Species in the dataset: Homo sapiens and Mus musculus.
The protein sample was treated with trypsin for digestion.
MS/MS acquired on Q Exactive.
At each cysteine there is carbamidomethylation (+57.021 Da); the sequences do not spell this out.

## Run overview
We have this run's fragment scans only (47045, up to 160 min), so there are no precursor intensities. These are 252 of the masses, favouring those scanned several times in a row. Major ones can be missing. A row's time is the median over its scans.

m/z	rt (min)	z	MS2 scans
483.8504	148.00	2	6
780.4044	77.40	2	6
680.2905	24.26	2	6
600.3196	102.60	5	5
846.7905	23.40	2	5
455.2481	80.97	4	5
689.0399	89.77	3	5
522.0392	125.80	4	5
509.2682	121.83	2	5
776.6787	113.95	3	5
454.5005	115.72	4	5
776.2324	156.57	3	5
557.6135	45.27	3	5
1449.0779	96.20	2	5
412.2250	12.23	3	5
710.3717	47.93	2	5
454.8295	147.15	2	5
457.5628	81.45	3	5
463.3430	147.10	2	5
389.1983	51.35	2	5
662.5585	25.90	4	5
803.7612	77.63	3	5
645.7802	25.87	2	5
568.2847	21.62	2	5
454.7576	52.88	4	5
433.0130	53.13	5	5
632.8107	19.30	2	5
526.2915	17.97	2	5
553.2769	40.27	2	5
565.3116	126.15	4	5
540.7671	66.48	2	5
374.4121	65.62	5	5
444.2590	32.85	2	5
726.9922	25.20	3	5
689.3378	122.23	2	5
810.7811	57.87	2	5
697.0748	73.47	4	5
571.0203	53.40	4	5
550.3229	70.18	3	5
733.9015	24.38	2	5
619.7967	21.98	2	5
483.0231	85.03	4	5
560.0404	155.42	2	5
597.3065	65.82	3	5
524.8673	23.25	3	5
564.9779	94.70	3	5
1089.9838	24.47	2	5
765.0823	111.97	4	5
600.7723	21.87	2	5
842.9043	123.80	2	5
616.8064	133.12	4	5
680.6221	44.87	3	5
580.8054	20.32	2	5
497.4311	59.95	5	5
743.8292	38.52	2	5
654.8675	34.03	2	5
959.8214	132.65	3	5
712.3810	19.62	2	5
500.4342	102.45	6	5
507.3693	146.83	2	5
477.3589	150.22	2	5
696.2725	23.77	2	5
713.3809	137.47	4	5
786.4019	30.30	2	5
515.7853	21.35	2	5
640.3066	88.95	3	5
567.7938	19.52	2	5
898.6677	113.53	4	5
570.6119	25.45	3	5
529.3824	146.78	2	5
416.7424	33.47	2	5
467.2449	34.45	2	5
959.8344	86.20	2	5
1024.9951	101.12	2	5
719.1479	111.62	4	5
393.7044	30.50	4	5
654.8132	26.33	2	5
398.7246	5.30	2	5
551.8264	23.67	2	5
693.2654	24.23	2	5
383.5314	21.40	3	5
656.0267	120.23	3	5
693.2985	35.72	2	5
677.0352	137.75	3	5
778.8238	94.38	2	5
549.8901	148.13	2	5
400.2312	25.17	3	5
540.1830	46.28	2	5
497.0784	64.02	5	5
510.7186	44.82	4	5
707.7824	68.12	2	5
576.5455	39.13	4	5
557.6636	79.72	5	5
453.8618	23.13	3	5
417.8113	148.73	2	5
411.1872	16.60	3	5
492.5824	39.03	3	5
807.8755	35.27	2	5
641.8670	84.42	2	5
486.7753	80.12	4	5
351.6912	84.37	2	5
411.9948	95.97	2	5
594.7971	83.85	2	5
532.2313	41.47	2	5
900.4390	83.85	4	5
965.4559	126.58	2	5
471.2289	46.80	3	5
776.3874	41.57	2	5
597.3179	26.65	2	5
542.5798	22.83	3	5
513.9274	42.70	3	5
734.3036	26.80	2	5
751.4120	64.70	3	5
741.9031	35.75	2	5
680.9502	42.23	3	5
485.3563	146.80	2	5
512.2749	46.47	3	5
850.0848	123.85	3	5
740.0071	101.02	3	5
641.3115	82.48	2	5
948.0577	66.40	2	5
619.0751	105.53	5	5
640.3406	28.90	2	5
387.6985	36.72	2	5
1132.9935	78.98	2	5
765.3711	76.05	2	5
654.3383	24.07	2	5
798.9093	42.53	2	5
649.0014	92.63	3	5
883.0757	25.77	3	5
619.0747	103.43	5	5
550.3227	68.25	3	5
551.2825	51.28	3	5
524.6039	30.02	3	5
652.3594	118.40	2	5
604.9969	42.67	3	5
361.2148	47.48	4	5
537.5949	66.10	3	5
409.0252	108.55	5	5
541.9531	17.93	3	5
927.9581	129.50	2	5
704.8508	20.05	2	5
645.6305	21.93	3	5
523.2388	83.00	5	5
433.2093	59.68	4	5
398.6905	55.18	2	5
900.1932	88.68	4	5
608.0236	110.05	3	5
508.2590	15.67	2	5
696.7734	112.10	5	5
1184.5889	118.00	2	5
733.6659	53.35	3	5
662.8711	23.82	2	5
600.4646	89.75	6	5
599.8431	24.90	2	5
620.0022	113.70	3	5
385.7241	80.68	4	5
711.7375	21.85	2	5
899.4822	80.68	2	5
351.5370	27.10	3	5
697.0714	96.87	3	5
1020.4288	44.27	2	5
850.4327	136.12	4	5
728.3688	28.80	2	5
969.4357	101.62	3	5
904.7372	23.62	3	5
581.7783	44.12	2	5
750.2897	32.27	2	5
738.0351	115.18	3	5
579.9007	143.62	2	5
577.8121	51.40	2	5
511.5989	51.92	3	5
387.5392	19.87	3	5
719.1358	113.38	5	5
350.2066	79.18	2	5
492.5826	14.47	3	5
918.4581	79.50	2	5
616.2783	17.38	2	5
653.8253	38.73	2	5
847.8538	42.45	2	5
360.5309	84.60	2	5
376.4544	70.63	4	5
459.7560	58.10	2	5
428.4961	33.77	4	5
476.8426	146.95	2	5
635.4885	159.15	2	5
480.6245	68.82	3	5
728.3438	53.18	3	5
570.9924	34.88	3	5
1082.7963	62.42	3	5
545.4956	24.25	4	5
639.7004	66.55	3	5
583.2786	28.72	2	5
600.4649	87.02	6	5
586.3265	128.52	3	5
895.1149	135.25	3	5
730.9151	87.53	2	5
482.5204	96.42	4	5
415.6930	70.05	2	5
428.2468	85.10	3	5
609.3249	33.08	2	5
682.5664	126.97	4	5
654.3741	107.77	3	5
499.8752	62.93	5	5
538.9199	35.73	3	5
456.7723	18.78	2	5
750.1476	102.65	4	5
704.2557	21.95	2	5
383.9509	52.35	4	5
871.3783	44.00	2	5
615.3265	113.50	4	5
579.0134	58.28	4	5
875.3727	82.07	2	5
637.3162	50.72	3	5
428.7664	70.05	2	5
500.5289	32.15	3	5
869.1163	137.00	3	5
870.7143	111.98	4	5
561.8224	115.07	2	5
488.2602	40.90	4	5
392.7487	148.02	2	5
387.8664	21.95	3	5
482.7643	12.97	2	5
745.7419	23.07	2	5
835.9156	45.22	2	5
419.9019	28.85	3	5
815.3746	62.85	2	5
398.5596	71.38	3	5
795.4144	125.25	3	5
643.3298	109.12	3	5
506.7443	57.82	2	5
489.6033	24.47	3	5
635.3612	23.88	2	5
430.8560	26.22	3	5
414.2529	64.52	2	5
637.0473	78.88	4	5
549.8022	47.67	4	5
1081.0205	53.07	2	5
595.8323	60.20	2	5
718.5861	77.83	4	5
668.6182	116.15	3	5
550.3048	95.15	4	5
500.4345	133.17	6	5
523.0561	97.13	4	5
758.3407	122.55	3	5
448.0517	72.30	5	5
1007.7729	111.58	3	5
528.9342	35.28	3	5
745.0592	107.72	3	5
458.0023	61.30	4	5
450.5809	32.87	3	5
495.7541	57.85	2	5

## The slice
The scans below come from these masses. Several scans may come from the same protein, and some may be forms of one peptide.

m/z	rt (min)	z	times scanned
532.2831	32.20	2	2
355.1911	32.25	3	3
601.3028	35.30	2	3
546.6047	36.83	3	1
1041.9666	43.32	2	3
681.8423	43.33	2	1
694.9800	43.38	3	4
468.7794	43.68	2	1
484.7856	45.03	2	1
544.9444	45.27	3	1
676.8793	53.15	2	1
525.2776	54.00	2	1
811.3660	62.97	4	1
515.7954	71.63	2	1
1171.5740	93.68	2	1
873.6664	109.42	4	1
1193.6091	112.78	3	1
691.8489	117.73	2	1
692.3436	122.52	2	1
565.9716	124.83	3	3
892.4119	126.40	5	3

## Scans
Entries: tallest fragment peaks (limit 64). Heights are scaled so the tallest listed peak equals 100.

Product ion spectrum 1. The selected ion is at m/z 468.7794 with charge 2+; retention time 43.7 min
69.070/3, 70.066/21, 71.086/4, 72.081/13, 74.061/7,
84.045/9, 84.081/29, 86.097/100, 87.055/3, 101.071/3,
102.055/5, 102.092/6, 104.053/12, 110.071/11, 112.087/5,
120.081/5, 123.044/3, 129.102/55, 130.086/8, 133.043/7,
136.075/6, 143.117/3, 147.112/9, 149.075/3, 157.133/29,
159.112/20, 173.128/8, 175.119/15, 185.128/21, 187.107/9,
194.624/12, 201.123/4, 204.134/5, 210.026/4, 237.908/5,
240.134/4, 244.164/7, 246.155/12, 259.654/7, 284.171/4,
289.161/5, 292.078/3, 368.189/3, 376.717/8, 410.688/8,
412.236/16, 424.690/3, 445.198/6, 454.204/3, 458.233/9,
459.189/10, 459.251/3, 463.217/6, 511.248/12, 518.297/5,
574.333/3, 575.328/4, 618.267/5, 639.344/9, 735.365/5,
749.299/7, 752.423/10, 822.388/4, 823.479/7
Peak annotations: 147.112 (y1 +K) | 204.134 (y2 +G) | 511.248 (y5 +SGY) | 639.344 (y6 +K) | 752.423 (y7 +L) | 376.717 (y7(2+)) | 412.236 (y8(2+) +A) | 185.128 (b2 +IA) | 129.102 (y1-H2O) | 130.086 (y1-NH3) | 187.107 (y2-NH3) | 157.133 (a2) | 84.081 (K-NH3 immonium) | 86.097 (L/I immonium) | 136.075 (Y immonium)
Matches:
- IALKSGYGK (confident, 99%)
Source protein: Protein FRG1 (FRG1, Q14331)

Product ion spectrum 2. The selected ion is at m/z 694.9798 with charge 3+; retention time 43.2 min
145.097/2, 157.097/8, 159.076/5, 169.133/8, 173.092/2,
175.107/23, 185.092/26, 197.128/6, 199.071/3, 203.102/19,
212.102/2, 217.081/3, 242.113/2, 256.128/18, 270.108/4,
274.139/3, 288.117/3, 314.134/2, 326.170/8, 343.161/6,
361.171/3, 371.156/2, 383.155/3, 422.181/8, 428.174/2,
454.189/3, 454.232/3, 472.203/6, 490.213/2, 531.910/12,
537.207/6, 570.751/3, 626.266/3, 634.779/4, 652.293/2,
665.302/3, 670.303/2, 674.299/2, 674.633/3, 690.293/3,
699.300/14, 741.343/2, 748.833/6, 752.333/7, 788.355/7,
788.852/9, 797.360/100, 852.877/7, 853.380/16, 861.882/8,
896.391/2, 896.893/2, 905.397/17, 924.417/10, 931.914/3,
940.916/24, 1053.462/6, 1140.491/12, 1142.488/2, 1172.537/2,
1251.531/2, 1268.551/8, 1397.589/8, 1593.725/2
Peak annotations: 422.181 (y3 +CSR) | 537.207 (y4 +D) | 665.302 (y5 +K) | 752.333 (y6 +S) | 853.380 (y7 +T) | 924.417 (y8 +A) | 1053.462 (y9 +E) | 1140.491 (y10 +S) | 570.751 (y10(2+)) | 1268.551 (y11 +Q) | 634.779 (y11(2+)) | 1397.589 (y12 +E) | 699.300 (y12(2+)) | 748.833 (y13(2+) +V) | 1593.725 (y14 +P) | 797.360 (y14(2+)) | 861.882 (y15(2+) +E) | 905.397 (y16(2+) +S) | 940.916 (y17(2+) +A) | 203.102 (b2 +TT) | 274.139 (b3 +A) | 361.171 (b4 +S) | 490.213 (b5 +E) | 1251.531 (y11-NH3) | 626.266 (y11-NH3(2+)) | 690.293 (y12-H2O(2+)) | 788.355 (y14-H2O(2+)) | 788.852 (y14-NH3(2+)) | 852.877 (y15-H2O(2+)) | 896.391 (y16-H2O(2+)) | 931.914 (y17-H2O(2+)) | 185.092 (b2-H2O) | 256.128 (b3-H2O) | 343.161 (b4-H2O) | 472.203 (b5-H2O) | 1142.488 (b11-NH3) | 175.107 (a2) | 145.097 (int(TA-CO)) | 159.076 (int(AS)) | 169.133 (int(PV-CO)) | 173.092 (int(TA)) | 197.128 (int(PV)) | 199.071 (int(SE-H2O)) | 217.081 (int(SE)) | 270.108 (int(ASE-H2O)) | 288.117 (int(ASE)) | 314.134 (int(SEP)) | 326.170 (int(EPV)) | 454.232 (int(PVEQ)) | 670.303 (int(PVEQSE)) | 896.893 (y16-H2O(2+) M+1)
Matches:
- TTASEPVEQSEATSKDCSR (confident, 99%)
Source protein: Pre-mRNA-splicing regulator WTAP (WTAP, Q15007)

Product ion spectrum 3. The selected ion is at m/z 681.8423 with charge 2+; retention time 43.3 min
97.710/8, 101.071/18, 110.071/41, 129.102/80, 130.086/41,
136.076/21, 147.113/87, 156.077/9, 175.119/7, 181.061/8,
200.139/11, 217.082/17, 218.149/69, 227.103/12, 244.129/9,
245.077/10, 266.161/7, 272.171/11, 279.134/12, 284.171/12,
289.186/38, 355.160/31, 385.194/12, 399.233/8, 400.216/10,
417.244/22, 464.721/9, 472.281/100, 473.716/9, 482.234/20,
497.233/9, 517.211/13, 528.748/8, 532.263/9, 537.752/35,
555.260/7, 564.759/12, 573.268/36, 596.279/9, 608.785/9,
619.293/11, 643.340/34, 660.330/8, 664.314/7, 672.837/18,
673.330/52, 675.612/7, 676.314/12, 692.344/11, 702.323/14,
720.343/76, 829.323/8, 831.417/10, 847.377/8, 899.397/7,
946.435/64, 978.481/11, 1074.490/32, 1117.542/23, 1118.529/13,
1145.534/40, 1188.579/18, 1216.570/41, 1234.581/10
Peak annotations: 147.113 (y1 +K) | 218.149 (y2 +A) | 289.186 (y3 +A) | 417.244 (y4 +Q) | 643.340 (y6 +PE) | 831.417 (y8 +ST) | 978.481 (y9 +F) | 385.194 (b3 +NNR) | 532.263 (b4 +F) | 619.293 (b5 +S) | 720.343 (b6 +T) | 946.435 (b8 +PE) | 473.716 (b8(2+)) | 1074.490 (b9 +Q) | 537.752 (b9(2+)) | 1145.534 (b10 +A) | 573.268 (b10(2+)) | 1216.570 (b11 +A) | 608.785 (b11(2+)) | 129.102 (y1-H2O) | 130.086 (y1-NH3) | 200.139 (y2-H2O) | 399.233 (y4-H2O) | 400.216 (y4-NH3) | 702.323 (b6-H2O) | 464.721 (b8-H2O(2+)) | 528.748 (b9-H2O(2+)) | 564.759 (b10-NH3(2+)) | 692.344 (a6) | 1117.542 (a10) | 1188.579 (a11) | 672.837 (parent-H2O(2+)) | 673.330 (parent-NH3(2+)) | 227.103 (int(PE)) | 355.160 (int(PEQ)) | 497.233 (int(PEQAA)) | 101.071 (Q immonium)
Matches:
- NNRFSTPEQAAK (confident, 99%)
Source protein: Heterogeneous nuclear ribonucleoprotein L (HNRNPL, P14866)

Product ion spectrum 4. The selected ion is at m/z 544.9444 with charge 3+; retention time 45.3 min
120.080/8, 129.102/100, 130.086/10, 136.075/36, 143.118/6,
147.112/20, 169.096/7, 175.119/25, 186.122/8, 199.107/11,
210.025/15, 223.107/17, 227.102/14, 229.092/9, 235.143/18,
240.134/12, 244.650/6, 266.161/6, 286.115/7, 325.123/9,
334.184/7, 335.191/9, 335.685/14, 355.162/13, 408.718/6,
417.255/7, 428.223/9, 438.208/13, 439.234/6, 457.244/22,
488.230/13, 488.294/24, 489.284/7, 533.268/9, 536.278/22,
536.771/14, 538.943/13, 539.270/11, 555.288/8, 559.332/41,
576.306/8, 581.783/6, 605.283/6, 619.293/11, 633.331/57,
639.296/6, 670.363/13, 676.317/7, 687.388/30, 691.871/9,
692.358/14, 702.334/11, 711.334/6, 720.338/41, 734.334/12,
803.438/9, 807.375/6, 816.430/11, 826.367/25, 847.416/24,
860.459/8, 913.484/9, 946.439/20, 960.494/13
Against scan 3, the neutral mass is about 270.14 Da heavier. Recurring here: that scan's b5, b6 and b8. Shifted by that mass: that scan's y1 to 417.255 (y3 here), y2 to 488.294 (y4 here), y3 to 559.332 (y5 here), y4 to 687.388 (y6 here), y6 to 913.484 (y8 here).
Peak annotations: 175.119 (y1 +R) | 417.255 (y3 +KN) | 488.294 (y4 +A) | 244.650 (y4(2+)) | 559.332 (y5 +A) | 687.388 (y6 +Q) | 816.430 (y7 +E) | 408.718 (y7(2+)) | 913.484 (y8 +P) | 457.244 (y8(2+)) | 229.092 (b2 +NN) | 619.293 (b5 +RFS) | 720.338 (b6 +T) | 946.439 (b8 +PE) | 670.363 (y6-NH3) | 335.685 (y6-NH3(2+)) | 702.334 (b6-H2O) | 538.943 (parent-H2O(3+)) | 539.270 (parent-NH3(3+)) | 355.162 (int(PEQ)) | 120.080 (F immonium)
Matches:
- NNRFSTPEQAAKNR (confident, 99%)
Source protein: Heterogeneous nuclear ribonucleoprotein L (HNRNPL, P14866)

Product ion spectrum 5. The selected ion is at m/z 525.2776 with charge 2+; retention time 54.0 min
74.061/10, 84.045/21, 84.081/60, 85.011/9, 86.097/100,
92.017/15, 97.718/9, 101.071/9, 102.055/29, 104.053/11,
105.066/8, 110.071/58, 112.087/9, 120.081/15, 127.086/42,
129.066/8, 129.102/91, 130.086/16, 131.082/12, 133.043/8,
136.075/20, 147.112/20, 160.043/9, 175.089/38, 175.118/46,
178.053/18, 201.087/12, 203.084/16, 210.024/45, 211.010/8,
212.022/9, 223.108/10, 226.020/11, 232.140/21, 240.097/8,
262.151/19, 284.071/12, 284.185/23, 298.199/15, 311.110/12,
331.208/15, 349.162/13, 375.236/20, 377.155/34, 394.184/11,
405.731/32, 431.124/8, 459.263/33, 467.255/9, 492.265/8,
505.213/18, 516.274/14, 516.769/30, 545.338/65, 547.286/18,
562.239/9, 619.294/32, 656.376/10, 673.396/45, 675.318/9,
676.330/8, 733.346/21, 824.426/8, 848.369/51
Peak annotations: 175.118 (y1 +R) | 262.151 (y2 +S) | 375.236 (y3 +L) | 545.338 (y5 +GI) | 673.396 (y6 +Q) | 405.731 (y7(2+) +H) | 240.097 (b2 +[Gln->pyro-Glu]-QQ) | 377.155 (b3 +H) | 505.213 (b4 +Q) | 562.239 (b5 +G) | 675.318 (b6 +I) | 656.376 (y6-NH3) | 84.045 (a1) | 349.162 (a3) | 516.274 (parent-H2O(2+)) | 394.184 (int(QHQ)) | 86.097 (L/I immonium) | 101.071 (Q immonium) | 110.071 (H immonium) | 112.087 (R-NH3 immonium)
Matches:
- [Gln->pyro-Glu]-QQHQGILSR (confident, 99%)
Source protein: Nuclear pore complex protein Nup153 (NUP153, P49790)

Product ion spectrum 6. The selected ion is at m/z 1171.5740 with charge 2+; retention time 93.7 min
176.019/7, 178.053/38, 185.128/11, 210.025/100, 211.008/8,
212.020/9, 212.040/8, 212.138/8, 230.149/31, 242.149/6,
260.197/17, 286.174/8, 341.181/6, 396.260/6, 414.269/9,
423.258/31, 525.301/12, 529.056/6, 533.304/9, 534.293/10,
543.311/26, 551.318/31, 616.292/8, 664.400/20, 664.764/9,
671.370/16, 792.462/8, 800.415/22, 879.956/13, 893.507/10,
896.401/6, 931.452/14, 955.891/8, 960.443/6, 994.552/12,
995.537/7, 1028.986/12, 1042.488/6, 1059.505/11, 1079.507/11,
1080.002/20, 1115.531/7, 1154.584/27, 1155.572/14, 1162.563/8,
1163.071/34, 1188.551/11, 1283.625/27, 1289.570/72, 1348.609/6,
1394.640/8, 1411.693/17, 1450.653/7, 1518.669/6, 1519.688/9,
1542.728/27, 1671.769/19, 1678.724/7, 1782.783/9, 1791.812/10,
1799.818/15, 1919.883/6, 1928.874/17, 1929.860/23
Peak annotations: 260.197 (y2 +LK) | 423.258 (y3 +Y) | 551.318 (y4 +Q) | 664.400 (y5 +I) | 792.462 (y6 +Q) | 893.507 (y7 +T) | 994.552 (y8 +T) | 1154.584 (y9 +C) | 1283.625 (y10 +E) | 1411.693 (y11 +Q) | 1542.728 (y12 +M) | 1671.769 (y13 +E) | 1799.818 (y14 +Q) | 1928.874 (y15 +E) | 1028.986 (y16(2+) +K) | 1079.507 (y17(2+) +T) | 185.128 (b2 +LA) | 286.174 (b3 +T) | 414.269 (b4 +K) | 543.311 (b5 +E) | 671.370 (b6 +Q) | 800.415 (b7 +E) | 931.452 (b8 +M) | 1059.505 (b9 +Q) | 1188.551 (b10 +E) | 1678.724 (b14) | 1791.812 (b15 +I) | 1919.883 (b16 +Q) | 960.443 (b16(2+)) | 533.304 (y4-H2O) | 534.293 (y4-NH3) | 1782.783 (y14-NH3) | 396.260 (b4-H2O) | 525.301 (b5-H2O) | 1042.488 (b9-NH3) | 1162.563 (parent-H2O(2+)) | 212.138 (int(TK-H2O)) | 230.149 (int(TK)) | 242.149 (int(QI)) | 1080.002 (y17(2+) M+1)
Matches:
- LATKEQEMQECTTQIQYLK (confident, 99%)
Source protein: Pre-mRNA-splicing regulator WTAP (WTAP, Q15007)

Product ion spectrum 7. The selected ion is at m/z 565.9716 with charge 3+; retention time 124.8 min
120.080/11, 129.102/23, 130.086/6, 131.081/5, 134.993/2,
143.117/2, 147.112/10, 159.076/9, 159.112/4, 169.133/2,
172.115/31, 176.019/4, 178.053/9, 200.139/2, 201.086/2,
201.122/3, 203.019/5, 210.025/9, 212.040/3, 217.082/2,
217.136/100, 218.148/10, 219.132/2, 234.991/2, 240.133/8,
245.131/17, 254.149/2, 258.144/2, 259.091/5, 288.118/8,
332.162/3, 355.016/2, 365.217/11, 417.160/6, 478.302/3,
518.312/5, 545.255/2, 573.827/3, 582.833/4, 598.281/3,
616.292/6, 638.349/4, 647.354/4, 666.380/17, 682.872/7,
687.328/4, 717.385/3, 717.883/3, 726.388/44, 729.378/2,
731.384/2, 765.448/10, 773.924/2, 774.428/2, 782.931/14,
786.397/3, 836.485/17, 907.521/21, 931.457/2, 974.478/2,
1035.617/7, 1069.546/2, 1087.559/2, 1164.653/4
Peak annotations: 147.112 (y1 +K) | 218.148 (y2 +A) | 365.217 (y3 +F) | 478.302 (y4 +L) | 666.380 (y6 +TS) | 765.448 (y7 +V) | 836.485 (y8 +A) | 907.521 (y9 +A) | 1035.617 (y10 +K) | 518.312 (y10(2+)) | 1164.653 (y11 +E) | 582.833 (y11(2+)) | 647.354 (y12(2+) +E) | 682.872 (y13(2+) +A) | 726.388 (y14(2+) +S) | 782.931 (y15(2+) +L) | 245.131 (b2 +ML) | 332.162 (b3 +S) | 931.457 (b9) | 129.102 (y1-H2O) | 130.086 (y1-NH3) | 200.139 (y2-H2O) | 201.122 (y2-NH3) | 573.827 (y11-H2O(2+)) | 638.349 (y12-H2O(2+)) | 717.385 (y14-H2O(2+)) | 773.924 (y15-H2O(2+)) | 217.136 (a2) | 131.081 (int(SA-CO)) | 159.076 (int(SA)) | 201.086 (int(AE)) | 240.133 (int(EK-H2O)) | 258.144 (int(EK)) | 259.091 (int(EE)) | 288.118 (int(SAE)) | 417.160 (int(SAEE)) | 120.080 (F immonium) | 717.883 (y14-H2O(2+) M+1) | 774.428 (y15-H2O(2+) M+1)
Matches:
- MLSAEEKAAVTSLFAK (confident, 99%)
Source protein: Hemoglobin fetal subunit beta (P02081, Bos taurus) (or a close relative), a common contaminant

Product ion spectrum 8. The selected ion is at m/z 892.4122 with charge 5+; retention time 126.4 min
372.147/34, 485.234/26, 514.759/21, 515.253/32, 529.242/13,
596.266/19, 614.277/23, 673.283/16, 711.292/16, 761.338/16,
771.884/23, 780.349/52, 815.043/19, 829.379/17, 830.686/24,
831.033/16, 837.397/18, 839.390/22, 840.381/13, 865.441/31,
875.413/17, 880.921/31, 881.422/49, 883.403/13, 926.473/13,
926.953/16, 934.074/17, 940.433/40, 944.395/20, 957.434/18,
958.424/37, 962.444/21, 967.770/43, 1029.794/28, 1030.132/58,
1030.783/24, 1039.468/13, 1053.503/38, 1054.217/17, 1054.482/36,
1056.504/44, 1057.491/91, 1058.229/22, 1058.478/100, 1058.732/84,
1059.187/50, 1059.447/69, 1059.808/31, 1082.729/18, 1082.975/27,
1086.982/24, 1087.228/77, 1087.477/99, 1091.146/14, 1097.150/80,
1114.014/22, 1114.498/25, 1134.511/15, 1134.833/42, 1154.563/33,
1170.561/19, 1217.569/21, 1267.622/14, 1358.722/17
Peak annotations: -
Matches: unidentified

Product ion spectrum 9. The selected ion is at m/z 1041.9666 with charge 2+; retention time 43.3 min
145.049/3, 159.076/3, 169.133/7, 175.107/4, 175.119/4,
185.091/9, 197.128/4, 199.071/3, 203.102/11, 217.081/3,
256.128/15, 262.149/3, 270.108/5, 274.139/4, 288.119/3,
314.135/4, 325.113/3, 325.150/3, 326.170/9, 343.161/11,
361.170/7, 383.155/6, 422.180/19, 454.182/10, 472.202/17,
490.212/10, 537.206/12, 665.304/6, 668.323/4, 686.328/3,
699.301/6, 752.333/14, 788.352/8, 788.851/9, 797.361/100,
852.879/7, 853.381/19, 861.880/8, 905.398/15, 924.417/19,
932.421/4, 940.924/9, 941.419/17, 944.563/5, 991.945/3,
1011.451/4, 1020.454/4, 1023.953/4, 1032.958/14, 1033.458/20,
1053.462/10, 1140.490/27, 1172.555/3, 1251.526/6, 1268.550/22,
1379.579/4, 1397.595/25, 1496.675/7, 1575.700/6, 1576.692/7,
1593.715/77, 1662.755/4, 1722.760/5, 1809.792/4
The same neutral mass as scan 2, in a different charge state and at about the same time. Shared peaks include scan 2's y11, y12, y12(2+), y14, y14(2+), y15(2+), y16(2+) and y17(2+).
Peak annotations: 175.119 (y1 +R) | 262.149 (y2 +S) | 422.180 (y3 +C) | 537.206 (y4 +D) | 665.304 (y5 +K) | 752.333 (y6 +S) | 853.381 (y7 +T) | 924.417 (y8 +A) | 1053.462 (y9 +E) | 1140.490 (y10 +S) | 1268.550 (y11 +Q) | 1397.595 (y12 +E) | 699.301 (y12(2+)) | 1496.675 (y13 +V) | 1593.715 (y14 +P) | 797.361 (y14(2+)) | 1722.760 (y15 +E) | 861.880 (y15(2+)) | 1809.792 (y16 +S) | 905.398 (y16(2+)) | 940.924 (y17(2+) +A) | 203.102 (b2 +TT) | 274.139 (b3 +A) | 361.170 (b4 +S) | 490.212 (b5 +E) | 686.328 (b7 +PV) | 1251.526 (y11-NH3) | 1379.579 (y12-H2O) | 1575.700 (y14-H2O) | 1576.692 (y14-NH3) | 788.352 (y14-H2O(2+)) | 788.851 (y14-NH3(2+)) | 852.879 (y15-H2O(2+)) | 185.091 (b2-H2O) | 256.128 (b3-H2O) | 343.161 (b4-H2O) | 472.202 (b5-H2O) | 668.323 (b7-H2O) | 175.107 (a2) | 1032.958 (parent-H2O(2+)) | 1033.458 (parent-NH3(2+)) | 159.076 (int(AS)) | 169.133 (int(PV-CO)) | 197.128 (int(PV)) | 199.071 (int(SE-H2O)) | 217.081 (int(SE)) | 270.108 (int(ASE-H2O)) | 288.119 (int(ASE)) | 314.135 (int(SEP)) | 326.170 (int(EPV)) | 941.419 (y17(2+) M+1)
Matches:
- TTASEPVEQSEATSKDCSR (confident, 99%)
Source protein: Pre-mRNA-splicing regulator WTAP (WTAP, Q15007)

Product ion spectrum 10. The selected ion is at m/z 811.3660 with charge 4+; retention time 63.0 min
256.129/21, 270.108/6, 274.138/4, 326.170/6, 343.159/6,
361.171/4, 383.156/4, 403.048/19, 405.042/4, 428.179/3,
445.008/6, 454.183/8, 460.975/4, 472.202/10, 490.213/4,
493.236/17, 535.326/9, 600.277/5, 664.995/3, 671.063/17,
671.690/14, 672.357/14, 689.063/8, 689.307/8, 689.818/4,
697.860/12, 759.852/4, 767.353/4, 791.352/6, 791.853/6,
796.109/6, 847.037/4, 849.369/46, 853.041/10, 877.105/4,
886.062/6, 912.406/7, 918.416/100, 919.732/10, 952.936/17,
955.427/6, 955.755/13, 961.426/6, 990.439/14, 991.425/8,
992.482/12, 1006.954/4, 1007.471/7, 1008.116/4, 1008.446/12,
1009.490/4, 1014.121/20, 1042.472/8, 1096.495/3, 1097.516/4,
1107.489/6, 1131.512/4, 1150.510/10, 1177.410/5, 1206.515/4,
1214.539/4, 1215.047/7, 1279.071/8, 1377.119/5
Peak annotations: 493.236 (y5) | 849.369 (y9) | 912.406 (y17(2+)) | 274.138 (b3 +TTA) | 361.171 (b4 +S) | 490.213 (b5 +E) | 256.129 (b3-H2O) | 343.159 (b4-H2O) | 472.202 (b5-H2O) | 1131.512 (b21-NH3(2+))
Matches:
- TTASEPVEQSEATSKDCSRLTNGPSN[Deamidated]GSSSR selected as M+1 (possible, 55%)
- TTASEPVEQSEATSKDCSRLTN[Deamidated]GPSNGSSSR selected as M+1 (unlikely, 5%)
Source protein: Pre-mRNA-splicing regulator WTAP (WTAP, Q15007), if the peptide is right

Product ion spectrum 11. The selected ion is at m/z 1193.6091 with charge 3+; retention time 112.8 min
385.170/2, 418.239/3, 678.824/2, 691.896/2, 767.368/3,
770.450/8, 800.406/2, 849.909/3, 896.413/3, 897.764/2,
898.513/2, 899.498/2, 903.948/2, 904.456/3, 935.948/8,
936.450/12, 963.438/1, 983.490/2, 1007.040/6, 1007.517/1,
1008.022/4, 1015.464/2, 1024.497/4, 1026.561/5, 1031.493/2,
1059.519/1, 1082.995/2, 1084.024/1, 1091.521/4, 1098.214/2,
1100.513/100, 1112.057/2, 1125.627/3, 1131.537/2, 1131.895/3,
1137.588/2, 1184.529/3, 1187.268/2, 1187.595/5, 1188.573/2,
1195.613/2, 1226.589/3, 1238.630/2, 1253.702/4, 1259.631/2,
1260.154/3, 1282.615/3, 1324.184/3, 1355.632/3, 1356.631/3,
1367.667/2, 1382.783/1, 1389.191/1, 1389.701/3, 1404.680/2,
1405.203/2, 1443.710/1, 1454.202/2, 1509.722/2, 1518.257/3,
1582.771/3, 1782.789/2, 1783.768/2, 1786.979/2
Peak annotations: 770.450 (y7) | 898.513 (y8 +Q) | 1026.561 (y9 +Q) | 1125.627 (y10 +V) | 1382.783 (y12 +KQ[Deamidated]) | 691.896 (y12(2+)) | 1786.979 (y15 +QYL) | 1195.613 (y20(2+)) | 1260.154 (y21(2+) +E) | 1324.184 (y22(2+) +Q) | 1389.701 (y23(2+) +M) | 1454.202 (y24(2+) +E) | 1518.257 (y25(2+) +Q) | 1582.771 (y26(2+) +E) | 1098.214 (y27(3+) +K) | 1131.895 (y28(3+) +T) | 800.406 (b7) | 1059.519 (b9 +MQ) | 1188.573 (b10 +E) | 896.413 (b15(2+)) | 1404.680 (b23(2+)) | 1509.722 (y25-NH3(2+)) | 1187.268 (parent-H2O(3+)) | 1187.595 (parent-NH3(3+))
Matches:
- LATKEQEMQECTTQIQYLKQ[Deamidated]VQQPSVAQLR selected as M+1 (possible, 50%)
- LATKEQEMQECTTQIQ[Deamidated]YLKQVQQPSVAQLR selected as M+1 (possible, 40%)
Source protein: Pre-mRNA-splicing regulator WTAP (WTAP, Q15007)

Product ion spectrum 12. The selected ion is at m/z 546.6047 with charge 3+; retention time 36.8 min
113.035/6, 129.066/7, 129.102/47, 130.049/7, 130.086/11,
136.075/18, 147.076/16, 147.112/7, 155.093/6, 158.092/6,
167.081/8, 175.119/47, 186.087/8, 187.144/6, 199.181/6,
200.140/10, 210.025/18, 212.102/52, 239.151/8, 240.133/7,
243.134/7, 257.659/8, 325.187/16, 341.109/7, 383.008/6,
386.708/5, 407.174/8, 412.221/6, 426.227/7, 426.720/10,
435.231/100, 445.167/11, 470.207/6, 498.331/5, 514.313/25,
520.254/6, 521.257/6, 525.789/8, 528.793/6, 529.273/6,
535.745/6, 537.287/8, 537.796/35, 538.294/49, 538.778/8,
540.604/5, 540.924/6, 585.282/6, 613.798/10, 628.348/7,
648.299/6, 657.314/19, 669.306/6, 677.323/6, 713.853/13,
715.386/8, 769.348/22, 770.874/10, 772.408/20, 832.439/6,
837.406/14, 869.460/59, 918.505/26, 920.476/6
Peak annotations: 175.119 (y1 +R) | 514.313 (y4 +PNK) | 257.659 (y4(2+)) | 628.348 (y5 +N) | 715.386 (y6 +S) | 772.408 (y7 +G) | 386.708 (y7(2+)) | 869.460 (y8 +P) | 435.231 (y8(2+)) | 521.257 (y10(2+) +GD) | 585.282 (y11(2+) +Q) | 613.798 (y12(2+) +G) | 657.314 (y13(2+) +S) | 713.853 (y14(2+) +L) | 770.874 (y15(2+) +N) | 212.102 (b2 +PN) | 325.187 (b3 +L) | 412.221 (b4 +S) | 769.348 (b8) | 158.092 (y1-NH3) | 426.227 (y8-H2O(2+)) | 426.720 (y8-NH3(2+)) | 648.299 (y13-H2O(2+)) | 540.604 (parent-H2O(3+)) | 540.924 (parent-NH3(3+)) | 186.087 (int(GQ))
Matches:
- PNLSGQGDPGSNPNKR (confident, 99%)
Source protein: Heterogeneous nuclear ribonucleoprotein L (HNRNPL, P14866)

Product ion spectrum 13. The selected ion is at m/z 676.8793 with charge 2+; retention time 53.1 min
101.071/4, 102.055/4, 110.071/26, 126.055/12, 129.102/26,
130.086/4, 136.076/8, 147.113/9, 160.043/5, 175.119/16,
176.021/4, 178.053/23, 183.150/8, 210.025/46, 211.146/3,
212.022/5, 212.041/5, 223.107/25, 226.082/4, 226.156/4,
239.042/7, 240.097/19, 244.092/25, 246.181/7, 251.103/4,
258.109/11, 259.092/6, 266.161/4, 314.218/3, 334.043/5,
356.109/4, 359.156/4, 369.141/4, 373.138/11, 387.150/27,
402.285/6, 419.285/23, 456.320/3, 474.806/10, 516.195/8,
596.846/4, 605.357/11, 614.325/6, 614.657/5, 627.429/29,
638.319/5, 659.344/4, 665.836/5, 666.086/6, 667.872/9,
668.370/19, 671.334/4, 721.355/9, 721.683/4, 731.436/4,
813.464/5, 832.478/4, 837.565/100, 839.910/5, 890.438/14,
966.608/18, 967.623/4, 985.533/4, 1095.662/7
Peak annotations: 175.119 (y1 +R) | 402.285 (y3 +KV) | 627.429 (y5 +PK) | 314.218 (y5(2+)) | 837.565 (y7 +PL) | 419.285 (y7(2+)) | 966.608 (y8 +E) | 1095.662 (y9 +E) | 605.357 (y10(2+) +N) | 258.109 (b2 +[Acetyl]-TN) | 387.150 (b3 +E) | 516.195 (b4 +E) | 474.806 (y8-H2O(2+)) | 596.846 (y10-NH3(2+)) | 240.097 (b2-H2O) | 369.141 (b3-H2O) | 359.156 (a3) | 667.872 (parent-H2O(2+)) | 668.370 (parent-NH3(2+)) | 183.150 (int(PL-CO)) | 211.146 (int(PL)) | 226.082 (int(NE-H2O)) | 226.156 (int(PK)) | 244.092 (int(NE)) | 259.092 (int(EE)) | 102.055 (E immonium)
Matches:
- [Acetyl]-TNEEPLPKKVR (confident, 99%)
Source protein: Pre-mRNA-splicing regulator WTAP (WTAP, Q15007)

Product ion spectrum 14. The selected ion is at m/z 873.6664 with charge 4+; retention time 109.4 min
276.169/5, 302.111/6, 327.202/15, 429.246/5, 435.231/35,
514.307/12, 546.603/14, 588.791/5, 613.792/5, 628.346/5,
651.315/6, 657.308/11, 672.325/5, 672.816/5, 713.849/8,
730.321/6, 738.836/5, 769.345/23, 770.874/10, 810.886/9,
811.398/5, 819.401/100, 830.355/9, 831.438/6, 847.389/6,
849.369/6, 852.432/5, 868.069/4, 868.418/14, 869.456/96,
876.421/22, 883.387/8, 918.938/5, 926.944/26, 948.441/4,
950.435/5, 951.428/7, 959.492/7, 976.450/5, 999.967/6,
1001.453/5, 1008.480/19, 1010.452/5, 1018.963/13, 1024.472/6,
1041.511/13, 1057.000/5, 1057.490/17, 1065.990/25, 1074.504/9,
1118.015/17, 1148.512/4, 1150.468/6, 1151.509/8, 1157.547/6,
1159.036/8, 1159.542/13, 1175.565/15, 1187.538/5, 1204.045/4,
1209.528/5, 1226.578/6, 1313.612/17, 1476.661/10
Compared with scan 12, this peptide measures about 1853.84 Da heavier. The peaks in common include that scan's y4, y5, y8, y8(2+), y12(2+), y13(2+), y14(2+) and y15(2+).
Peak annotations: 514.307 (y4) | 628.346 (y5 +N) | 869.456 (y8 +PGS) | 435.231 (y8(2+)) | 1041.511 (y10 +GD) | 1226.578 (y12 +GQ) | 613.792 (y12(2+)) | 1313.612 (y13 +S) | 657.308 (y13(2+)) | 713.849 (y14(2+) +L) | 770.874 (y15(2+) +N) | 819.401 (y16(2+) +P) | 546.603 (y16(3+)) | 876.421 (y17(2+) +N) | 926.944 (y18(2+) +T) | 1008.480 (y19(2+) +Y) | 1065.990 (y20(2+) +D) | 1159.036 (y21(2+) +W) | 327.202 (b3 +LNV) | 831.438 (b7) | 959.492 (b8 +Q) | 1074.504 (b9 +D) | 1175.565 (b10 +T) | 1476.661 (b12 +WD) | 738.836 (b12(2+)) | 976.450 (b16(2+)) | 852.432 (y8-NH3) | 1024.472 (y10-NH3) | 810.886 (y16-NH3(2+)) | 999.967 (y19-NH3(2+)) | 1057.000 (y20-H2O(2+)) | 1057.490 (b9-NH3) | 1157.547 (b10-H2O) | 672.325 (b11-H2O(2+)) | 672.816 (b11-NH3(2+)) | 730.321 (b12-NH3(2+)) | 276.169 (int(FK)) | 302.111 (int(WD)) | 1159.542 (y21(2+) M+1)
Matches:
- LNVFKNDQDTWDYTNPNLSGQGDPGSNPNKR (probable, 90%)
Source protein: Heterogeneous nuclear ribonucleoprotein L (HNRNPL, P14866)

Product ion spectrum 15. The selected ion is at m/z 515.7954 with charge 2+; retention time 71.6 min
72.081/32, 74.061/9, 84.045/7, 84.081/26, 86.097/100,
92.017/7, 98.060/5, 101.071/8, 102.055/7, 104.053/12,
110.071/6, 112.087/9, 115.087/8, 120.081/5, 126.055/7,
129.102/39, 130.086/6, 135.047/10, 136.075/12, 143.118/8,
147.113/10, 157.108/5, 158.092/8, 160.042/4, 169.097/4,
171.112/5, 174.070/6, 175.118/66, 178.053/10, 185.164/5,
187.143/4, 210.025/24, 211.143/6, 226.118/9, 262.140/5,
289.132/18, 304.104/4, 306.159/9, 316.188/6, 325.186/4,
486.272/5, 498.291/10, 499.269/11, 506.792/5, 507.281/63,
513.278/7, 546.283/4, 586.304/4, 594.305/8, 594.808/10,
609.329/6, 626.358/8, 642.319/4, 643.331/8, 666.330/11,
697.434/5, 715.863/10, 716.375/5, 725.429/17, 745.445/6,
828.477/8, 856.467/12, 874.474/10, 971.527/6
Peak annotations: 175.118 (y1 +R) | 306.159 (y2 +M) | 745.445 (y6) | 874.474 (y7 +E) | 513.278 (b4) | 626.358 (b5 +L) | 725.429 (b6 +V) | 856.467 (b7 +M) | 157.108 (y1-H2O) | 158.092 (y1-NH3) | 289.132 (y2-NH3) | 609.329 (b5-NH3) | 697.434 (a6) | 828.477 (a7) | 506.792 (parent-H2O(2+)) | 507.281 (parent-NH3(2+)) | 72.081 (V immonium) | 84.045 (E-H2O immonium) | 86.097 (L/I immonium) | 102.055 (E immonium) | 104.053 (M immonium) | 112.087 (R-NH3 immonium)
Matches:
- RENILVMR (confident, 99%)
Source protein: Pre-mRNA-splicing regulator WTAP (WTAP, Q15007)

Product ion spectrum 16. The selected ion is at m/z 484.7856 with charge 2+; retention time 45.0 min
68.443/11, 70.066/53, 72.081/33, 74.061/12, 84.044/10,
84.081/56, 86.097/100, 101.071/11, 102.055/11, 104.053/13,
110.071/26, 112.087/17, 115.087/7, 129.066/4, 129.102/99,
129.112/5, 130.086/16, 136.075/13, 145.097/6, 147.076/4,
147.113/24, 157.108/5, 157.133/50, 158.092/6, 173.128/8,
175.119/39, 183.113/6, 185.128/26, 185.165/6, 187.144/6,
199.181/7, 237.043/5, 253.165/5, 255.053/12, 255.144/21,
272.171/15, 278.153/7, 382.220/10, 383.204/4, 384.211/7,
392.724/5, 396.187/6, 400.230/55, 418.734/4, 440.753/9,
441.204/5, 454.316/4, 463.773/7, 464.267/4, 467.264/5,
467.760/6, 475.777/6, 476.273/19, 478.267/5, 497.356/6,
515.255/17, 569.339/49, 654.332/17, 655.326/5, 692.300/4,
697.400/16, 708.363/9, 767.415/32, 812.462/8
Peak annotations: 175.119 (y1 +R) | 272.171 (y2 +P) | 400.230 (y3 +Q) | 515.255 (y4 +D) | 392.724 (y6(2+) +LR) | 185.128 (b2 +AL) | 454.316 (b4 +LR) | 569.339 (b5 +D) | 697.400 (b6 +Q) | 157.108 (y1-H2O) | 158.092 (y1-NH3) | 255.144 (y2-NH3) | 382.220 (y3-H2O) | 383.204 (y3-NH3) | 654.332 (y5-NH3) | 767.415 (y6-NH3) | 384.211 (y6-NH3(2+)) | 440.753 (y7-NH3(2+)) | 157.133 (a2) | 475.777 (parent-H2O(2+)) | 476.273 (parent-NH3(2+)) | 70.066 (P immonium) | 84.044 (Q-NH3 immonium) | 86.097 (L/I immonium) | 101.071 (Q immonium) | 112.087 (R-NH3 immonium) | 129.112 (R immonium)
Matches:
- ALLRDQPR (confident, 99%)
Source protein: Ribosomal RNA processing protein 1 homolog A (RRP1, P56182)

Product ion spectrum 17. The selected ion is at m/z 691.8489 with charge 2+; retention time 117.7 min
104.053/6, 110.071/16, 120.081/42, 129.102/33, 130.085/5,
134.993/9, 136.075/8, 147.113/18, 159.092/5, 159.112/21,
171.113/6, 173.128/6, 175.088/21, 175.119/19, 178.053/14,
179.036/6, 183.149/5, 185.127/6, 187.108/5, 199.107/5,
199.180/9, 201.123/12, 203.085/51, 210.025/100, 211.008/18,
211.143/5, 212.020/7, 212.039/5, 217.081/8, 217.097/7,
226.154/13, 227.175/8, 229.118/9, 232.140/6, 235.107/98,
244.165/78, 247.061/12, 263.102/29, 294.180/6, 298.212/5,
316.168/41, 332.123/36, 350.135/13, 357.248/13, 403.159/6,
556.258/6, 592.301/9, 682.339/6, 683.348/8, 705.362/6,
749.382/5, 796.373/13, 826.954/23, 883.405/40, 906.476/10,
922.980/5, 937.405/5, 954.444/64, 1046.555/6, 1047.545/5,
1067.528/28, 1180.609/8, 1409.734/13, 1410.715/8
Peak annotations: 175.119 (y1 +R) | 682.339 (y5) | 796.373 (y6 +N) | 883.405 (y7 +S) | 954.444 (y8 +A) | 1067.528 (y9 +L) | 1180.609 (y10 +L) | 203.085 (b2 +MA) | 316.168 (b3 +L) | 175.088 (a2) | 298.212 (int(ALL)) | 104.053 (M immonium) | 120.081 (F immonium)
Matches:
- MALLASNSCFIR (confident, 99%)
Source protein: Protein FRG1 (FRG1, Q14331)

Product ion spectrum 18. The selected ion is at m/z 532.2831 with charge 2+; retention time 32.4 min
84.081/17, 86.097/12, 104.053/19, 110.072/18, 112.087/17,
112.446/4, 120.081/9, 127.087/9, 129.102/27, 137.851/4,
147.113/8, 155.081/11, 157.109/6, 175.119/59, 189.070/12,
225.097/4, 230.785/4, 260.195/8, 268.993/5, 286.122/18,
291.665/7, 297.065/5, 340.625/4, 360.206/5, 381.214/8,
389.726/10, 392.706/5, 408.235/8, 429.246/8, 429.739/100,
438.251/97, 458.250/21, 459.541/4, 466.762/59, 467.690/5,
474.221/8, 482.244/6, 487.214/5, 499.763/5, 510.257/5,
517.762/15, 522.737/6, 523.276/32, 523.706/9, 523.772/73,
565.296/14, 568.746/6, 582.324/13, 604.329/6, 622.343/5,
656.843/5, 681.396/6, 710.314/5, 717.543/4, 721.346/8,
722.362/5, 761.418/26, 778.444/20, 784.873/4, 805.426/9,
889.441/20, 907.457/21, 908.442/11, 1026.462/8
Peak annotations: 175.119 (y1 +R) | 582.324 (y5) | 291.665 (y5(2+)) | 681.396 (y6 +V) | 778.444 (y7 +P) | 389.726 (y7(2+)) | 438.251 (y8(2+) +P) | 466.762 (y9(2+) +G) | 189.070 (b2 +MG) | 286.122 (b3 +P) | 482.244 (b5 +PV) | 889.441 (b9) | 157.109 (y1-H2O) | 565.296 (y5-NH3) | 761.418 (y7-NH3) | 381.214 (y7-NH3(2+)) | 429.739 (y8-NH3(2+)) | 458.250 (y9-NH3(2+)) | 523.276 (parent-H2O(2+)) | 523.772 (parent-NH3(2+)) | 127.087 (int(GP-CO)) | 155.081 (int(GP)) | 604.329 (int(PVGGHR)) | 104.053 (M immonium) | 110.072 (H immonium) | 112.087 (R-NH3 immonium)
Matches:
- MGPPVGGHRR (confident, 99%)
Source protein: Heterogeneous nuclear ribonucleoprotein L (HNRNPL, P14866)

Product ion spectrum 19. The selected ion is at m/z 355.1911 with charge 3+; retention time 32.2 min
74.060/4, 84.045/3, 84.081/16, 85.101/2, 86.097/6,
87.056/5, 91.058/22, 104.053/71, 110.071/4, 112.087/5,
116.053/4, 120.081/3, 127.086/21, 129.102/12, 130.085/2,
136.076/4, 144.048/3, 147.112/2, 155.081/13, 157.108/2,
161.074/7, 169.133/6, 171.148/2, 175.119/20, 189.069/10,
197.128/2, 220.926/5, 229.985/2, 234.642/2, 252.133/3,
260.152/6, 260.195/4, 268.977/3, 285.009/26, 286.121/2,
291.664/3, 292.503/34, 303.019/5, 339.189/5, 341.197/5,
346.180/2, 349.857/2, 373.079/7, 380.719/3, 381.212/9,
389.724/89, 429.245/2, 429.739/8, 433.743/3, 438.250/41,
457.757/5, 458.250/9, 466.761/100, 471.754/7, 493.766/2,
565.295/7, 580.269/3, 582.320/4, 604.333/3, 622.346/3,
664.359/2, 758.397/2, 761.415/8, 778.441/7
Same neutral mass as scan 18, at another charge and at about the same time. Shared peaks include that scan's b3, y1, y5, y5(2+), y7, y7(2+), y8(2+) and y9(2+).
Peak annotations: 175.119 (y1 +R) | 234.642 (y3(2+) +HR) | 582.320 (y5 +GG) | 291.664 (y5(2+)) | 341.197 (y6(2+) +V) | 778.441 (y7 +P) | 389.724 (y7(2+)) | 260.152 (y7(3+)) | 438.250 (y8(2+) +P) | 292.503 (y8(3+)) | 466.761 (y9(2+) +G) | 189.069 (b2 +MG) | 286.121 (b3 +P) | 157.108 (y1-H2O) | 565.295 (y5-NH3) | 664.359 (y6-NH3) | 761.415 (y7-NH3) | 381.212 (y7-NH3(2+)) | 429.739 (y8-NH3(2+)) | 458.250 (y9-NH3(2+)) | 161.074 (a2) | 127.086 (int(GP-CO)) | 155.081 (int(GP)) | 169.133 (int(PV-CO)) | 197.128 (int(PV)) | 252.133 (int(GPP)) | 604.333 (int(PVGGHR)) | 104.053 (M immonium) | 110.071 (H immonium) | 112.087 (R-NH3 immonium)
Matches:
- MGPPVGGHRR (confident, 99%)
Source protein: Heterogeneous nuclear ribonucleoprotein L (HNRNPL, P14866)

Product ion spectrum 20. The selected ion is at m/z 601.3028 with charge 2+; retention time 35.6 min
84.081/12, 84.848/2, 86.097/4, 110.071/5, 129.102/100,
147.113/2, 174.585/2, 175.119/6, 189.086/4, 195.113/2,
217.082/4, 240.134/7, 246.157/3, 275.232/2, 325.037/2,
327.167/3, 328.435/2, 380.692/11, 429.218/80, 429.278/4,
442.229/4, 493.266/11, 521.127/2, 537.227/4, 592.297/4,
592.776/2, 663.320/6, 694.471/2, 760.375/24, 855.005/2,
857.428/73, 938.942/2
Peak annotations: 175.119 (y1 +R) | 663.320 (y6) | 760.375 (y7 +P) | 380.692 (y7(2+)) | 857.428 (y8 +P) | 429.218 (y8(2+)) | 493.266 (y9(2+) +K) | 217.082 (b2 +SE) | 442.229 (b4 +KP) | 327.167 (b3-H2O) | 189.086 (a2) | 195.113 (int(PP)) | 84.081 (K-NH3 immonium) | 86.097 (L/I immonium)
Matches:
- SEKPPAGSICR (confident, 99%)
Source protein: Ribosomal RNA processing protein 1 homolog A (RRP1, P56182)

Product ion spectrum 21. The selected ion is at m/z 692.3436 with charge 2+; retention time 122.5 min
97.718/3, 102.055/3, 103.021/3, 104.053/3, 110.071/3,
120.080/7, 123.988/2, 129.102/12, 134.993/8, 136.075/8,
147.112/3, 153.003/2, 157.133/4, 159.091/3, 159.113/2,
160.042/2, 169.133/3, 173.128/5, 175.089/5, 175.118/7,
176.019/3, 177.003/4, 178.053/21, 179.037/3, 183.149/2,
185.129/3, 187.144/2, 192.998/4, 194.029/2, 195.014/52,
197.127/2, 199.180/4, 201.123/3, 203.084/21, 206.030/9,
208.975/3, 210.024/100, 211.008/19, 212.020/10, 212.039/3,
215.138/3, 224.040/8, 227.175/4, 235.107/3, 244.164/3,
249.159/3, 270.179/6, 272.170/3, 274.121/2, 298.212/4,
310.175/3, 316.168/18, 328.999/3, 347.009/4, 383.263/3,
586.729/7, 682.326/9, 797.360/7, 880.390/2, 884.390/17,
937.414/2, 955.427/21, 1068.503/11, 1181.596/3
Against scan 17, this peptide measures about 0.99 Da heavier. Recurring here: that scan's b2, b3, y1 and y5. Moved by the same mass: that scan's y6 to 797.360, y7 to 884.390, y8 to 955.427, y9 to 1068.503, y10 to 1181.596.
Peak annotations: 175.118 (y1 +R) | 682.326 (y5) | 797.360 (y6 +N[Deamidated]) | 884.390 (y7 +S) | 955.427 (y8 +A) | 1068.503 (y9 +L) | 1181.596 (y10 +L) | 203.084 (b2 +MA) | 316.168 (b3 +L) | 937.414 (y8-H2O) | 175.089 (a2) | 298.212 (int(ALL)) | 104.053 (M immonium) | 120.080 (F immonium)
Matches:
- MALLASN[Deamidated]SCFIR (confident, 99%)
Source protein: Protein FRG1 (FRG1, Q14331)

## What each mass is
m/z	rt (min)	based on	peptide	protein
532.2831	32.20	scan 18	MGPPVGGHRR	HNRNPL
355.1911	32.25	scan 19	MGPPVGGHRR	HNRNPL
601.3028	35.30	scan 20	SEKPPAGSICR	RRP1
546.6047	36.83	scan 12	PNLSGQGDPGSNPNKR	HNRNPL
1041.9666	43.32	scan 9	TTASEPVEQSEATSKDCSR	WTAP
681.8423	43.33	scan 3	NNRFSTPEQAAK	HNRNPL
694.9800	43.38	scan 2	TTASEPVEQSEATSKDCSR	WTAP
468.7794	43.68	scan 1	IALKSGYGK	FRG1
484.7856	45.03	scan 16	ALLRDQPR	RRP1
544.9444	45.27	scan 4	NNRFSTPEQAAKNR	HNRNPL
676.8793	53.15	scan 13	[Acetyl]-TNEEPLPKKVR	WTAP
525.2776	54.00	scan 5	[Gln->pyro-Glu]-QQHQGILSR	NUP153
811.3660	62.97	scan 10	TTASEPVEQSEATSKDCSRLTNGPSN[Deamidated]GSSSR selected as M+1 (uncertain)	WTAP, if the peptide is right
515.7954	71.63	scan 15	RENILVMR	WTAP
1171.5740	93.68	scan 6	LATKEQEMQECTTQIQYLK	WTAP
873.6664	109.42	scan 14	LNVFKNDQDTWDYTNPNLSGQGDPGSNPNKR	HNRNPL
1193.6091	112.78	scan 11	LATKEQEMQECTTQIQYLKQ[Deamidated]VQQPSVAQLR selected as M+1 (uncertain)	WTAP
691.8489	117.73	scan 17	MALLASNSCFIR	FRG1
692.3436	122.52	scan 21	MALLASN[Deamidated]SCFIR	FRG1
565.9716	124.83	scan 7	MLSAEEKAAVTSLFAK	Hemoglobin fetal subunit beta (P02081) of Bos taurus (or a close relative), a contaminant
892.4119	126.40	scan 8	not assigned	-

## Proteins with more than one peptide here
- Scans 1, 17 and 21: 2 peptides of Protein FRG1 (FRG1, Q14331). These scans cover residues 107-115 and 147-158 of its 258 residues.
- Scans 2, 6, 9, 11, 13 and 15: 5 peptides of Pre-mRNA-splicing regulator WTAP (WTAP, Q15007). These scans cover residues 2-12, 72-109 and 254-272 of its 396 residues. Scan 10 may belong here too.
- Scans 3, 4, 12, 14, 18 and 19: 5 peptides of Heterogeneous nuclear ribonucleoprotein L (HNRNPL, P14866). These scans cover residues 273-303, 345-354 and 482-495 of its 589 residues.
- Scans 16 and 20: 2 peptides of Ribosomal RNA processing protein 1 homolog A (RRP1, P56182). These scans cover residues 265-275 and 416-423 of its 461 residues.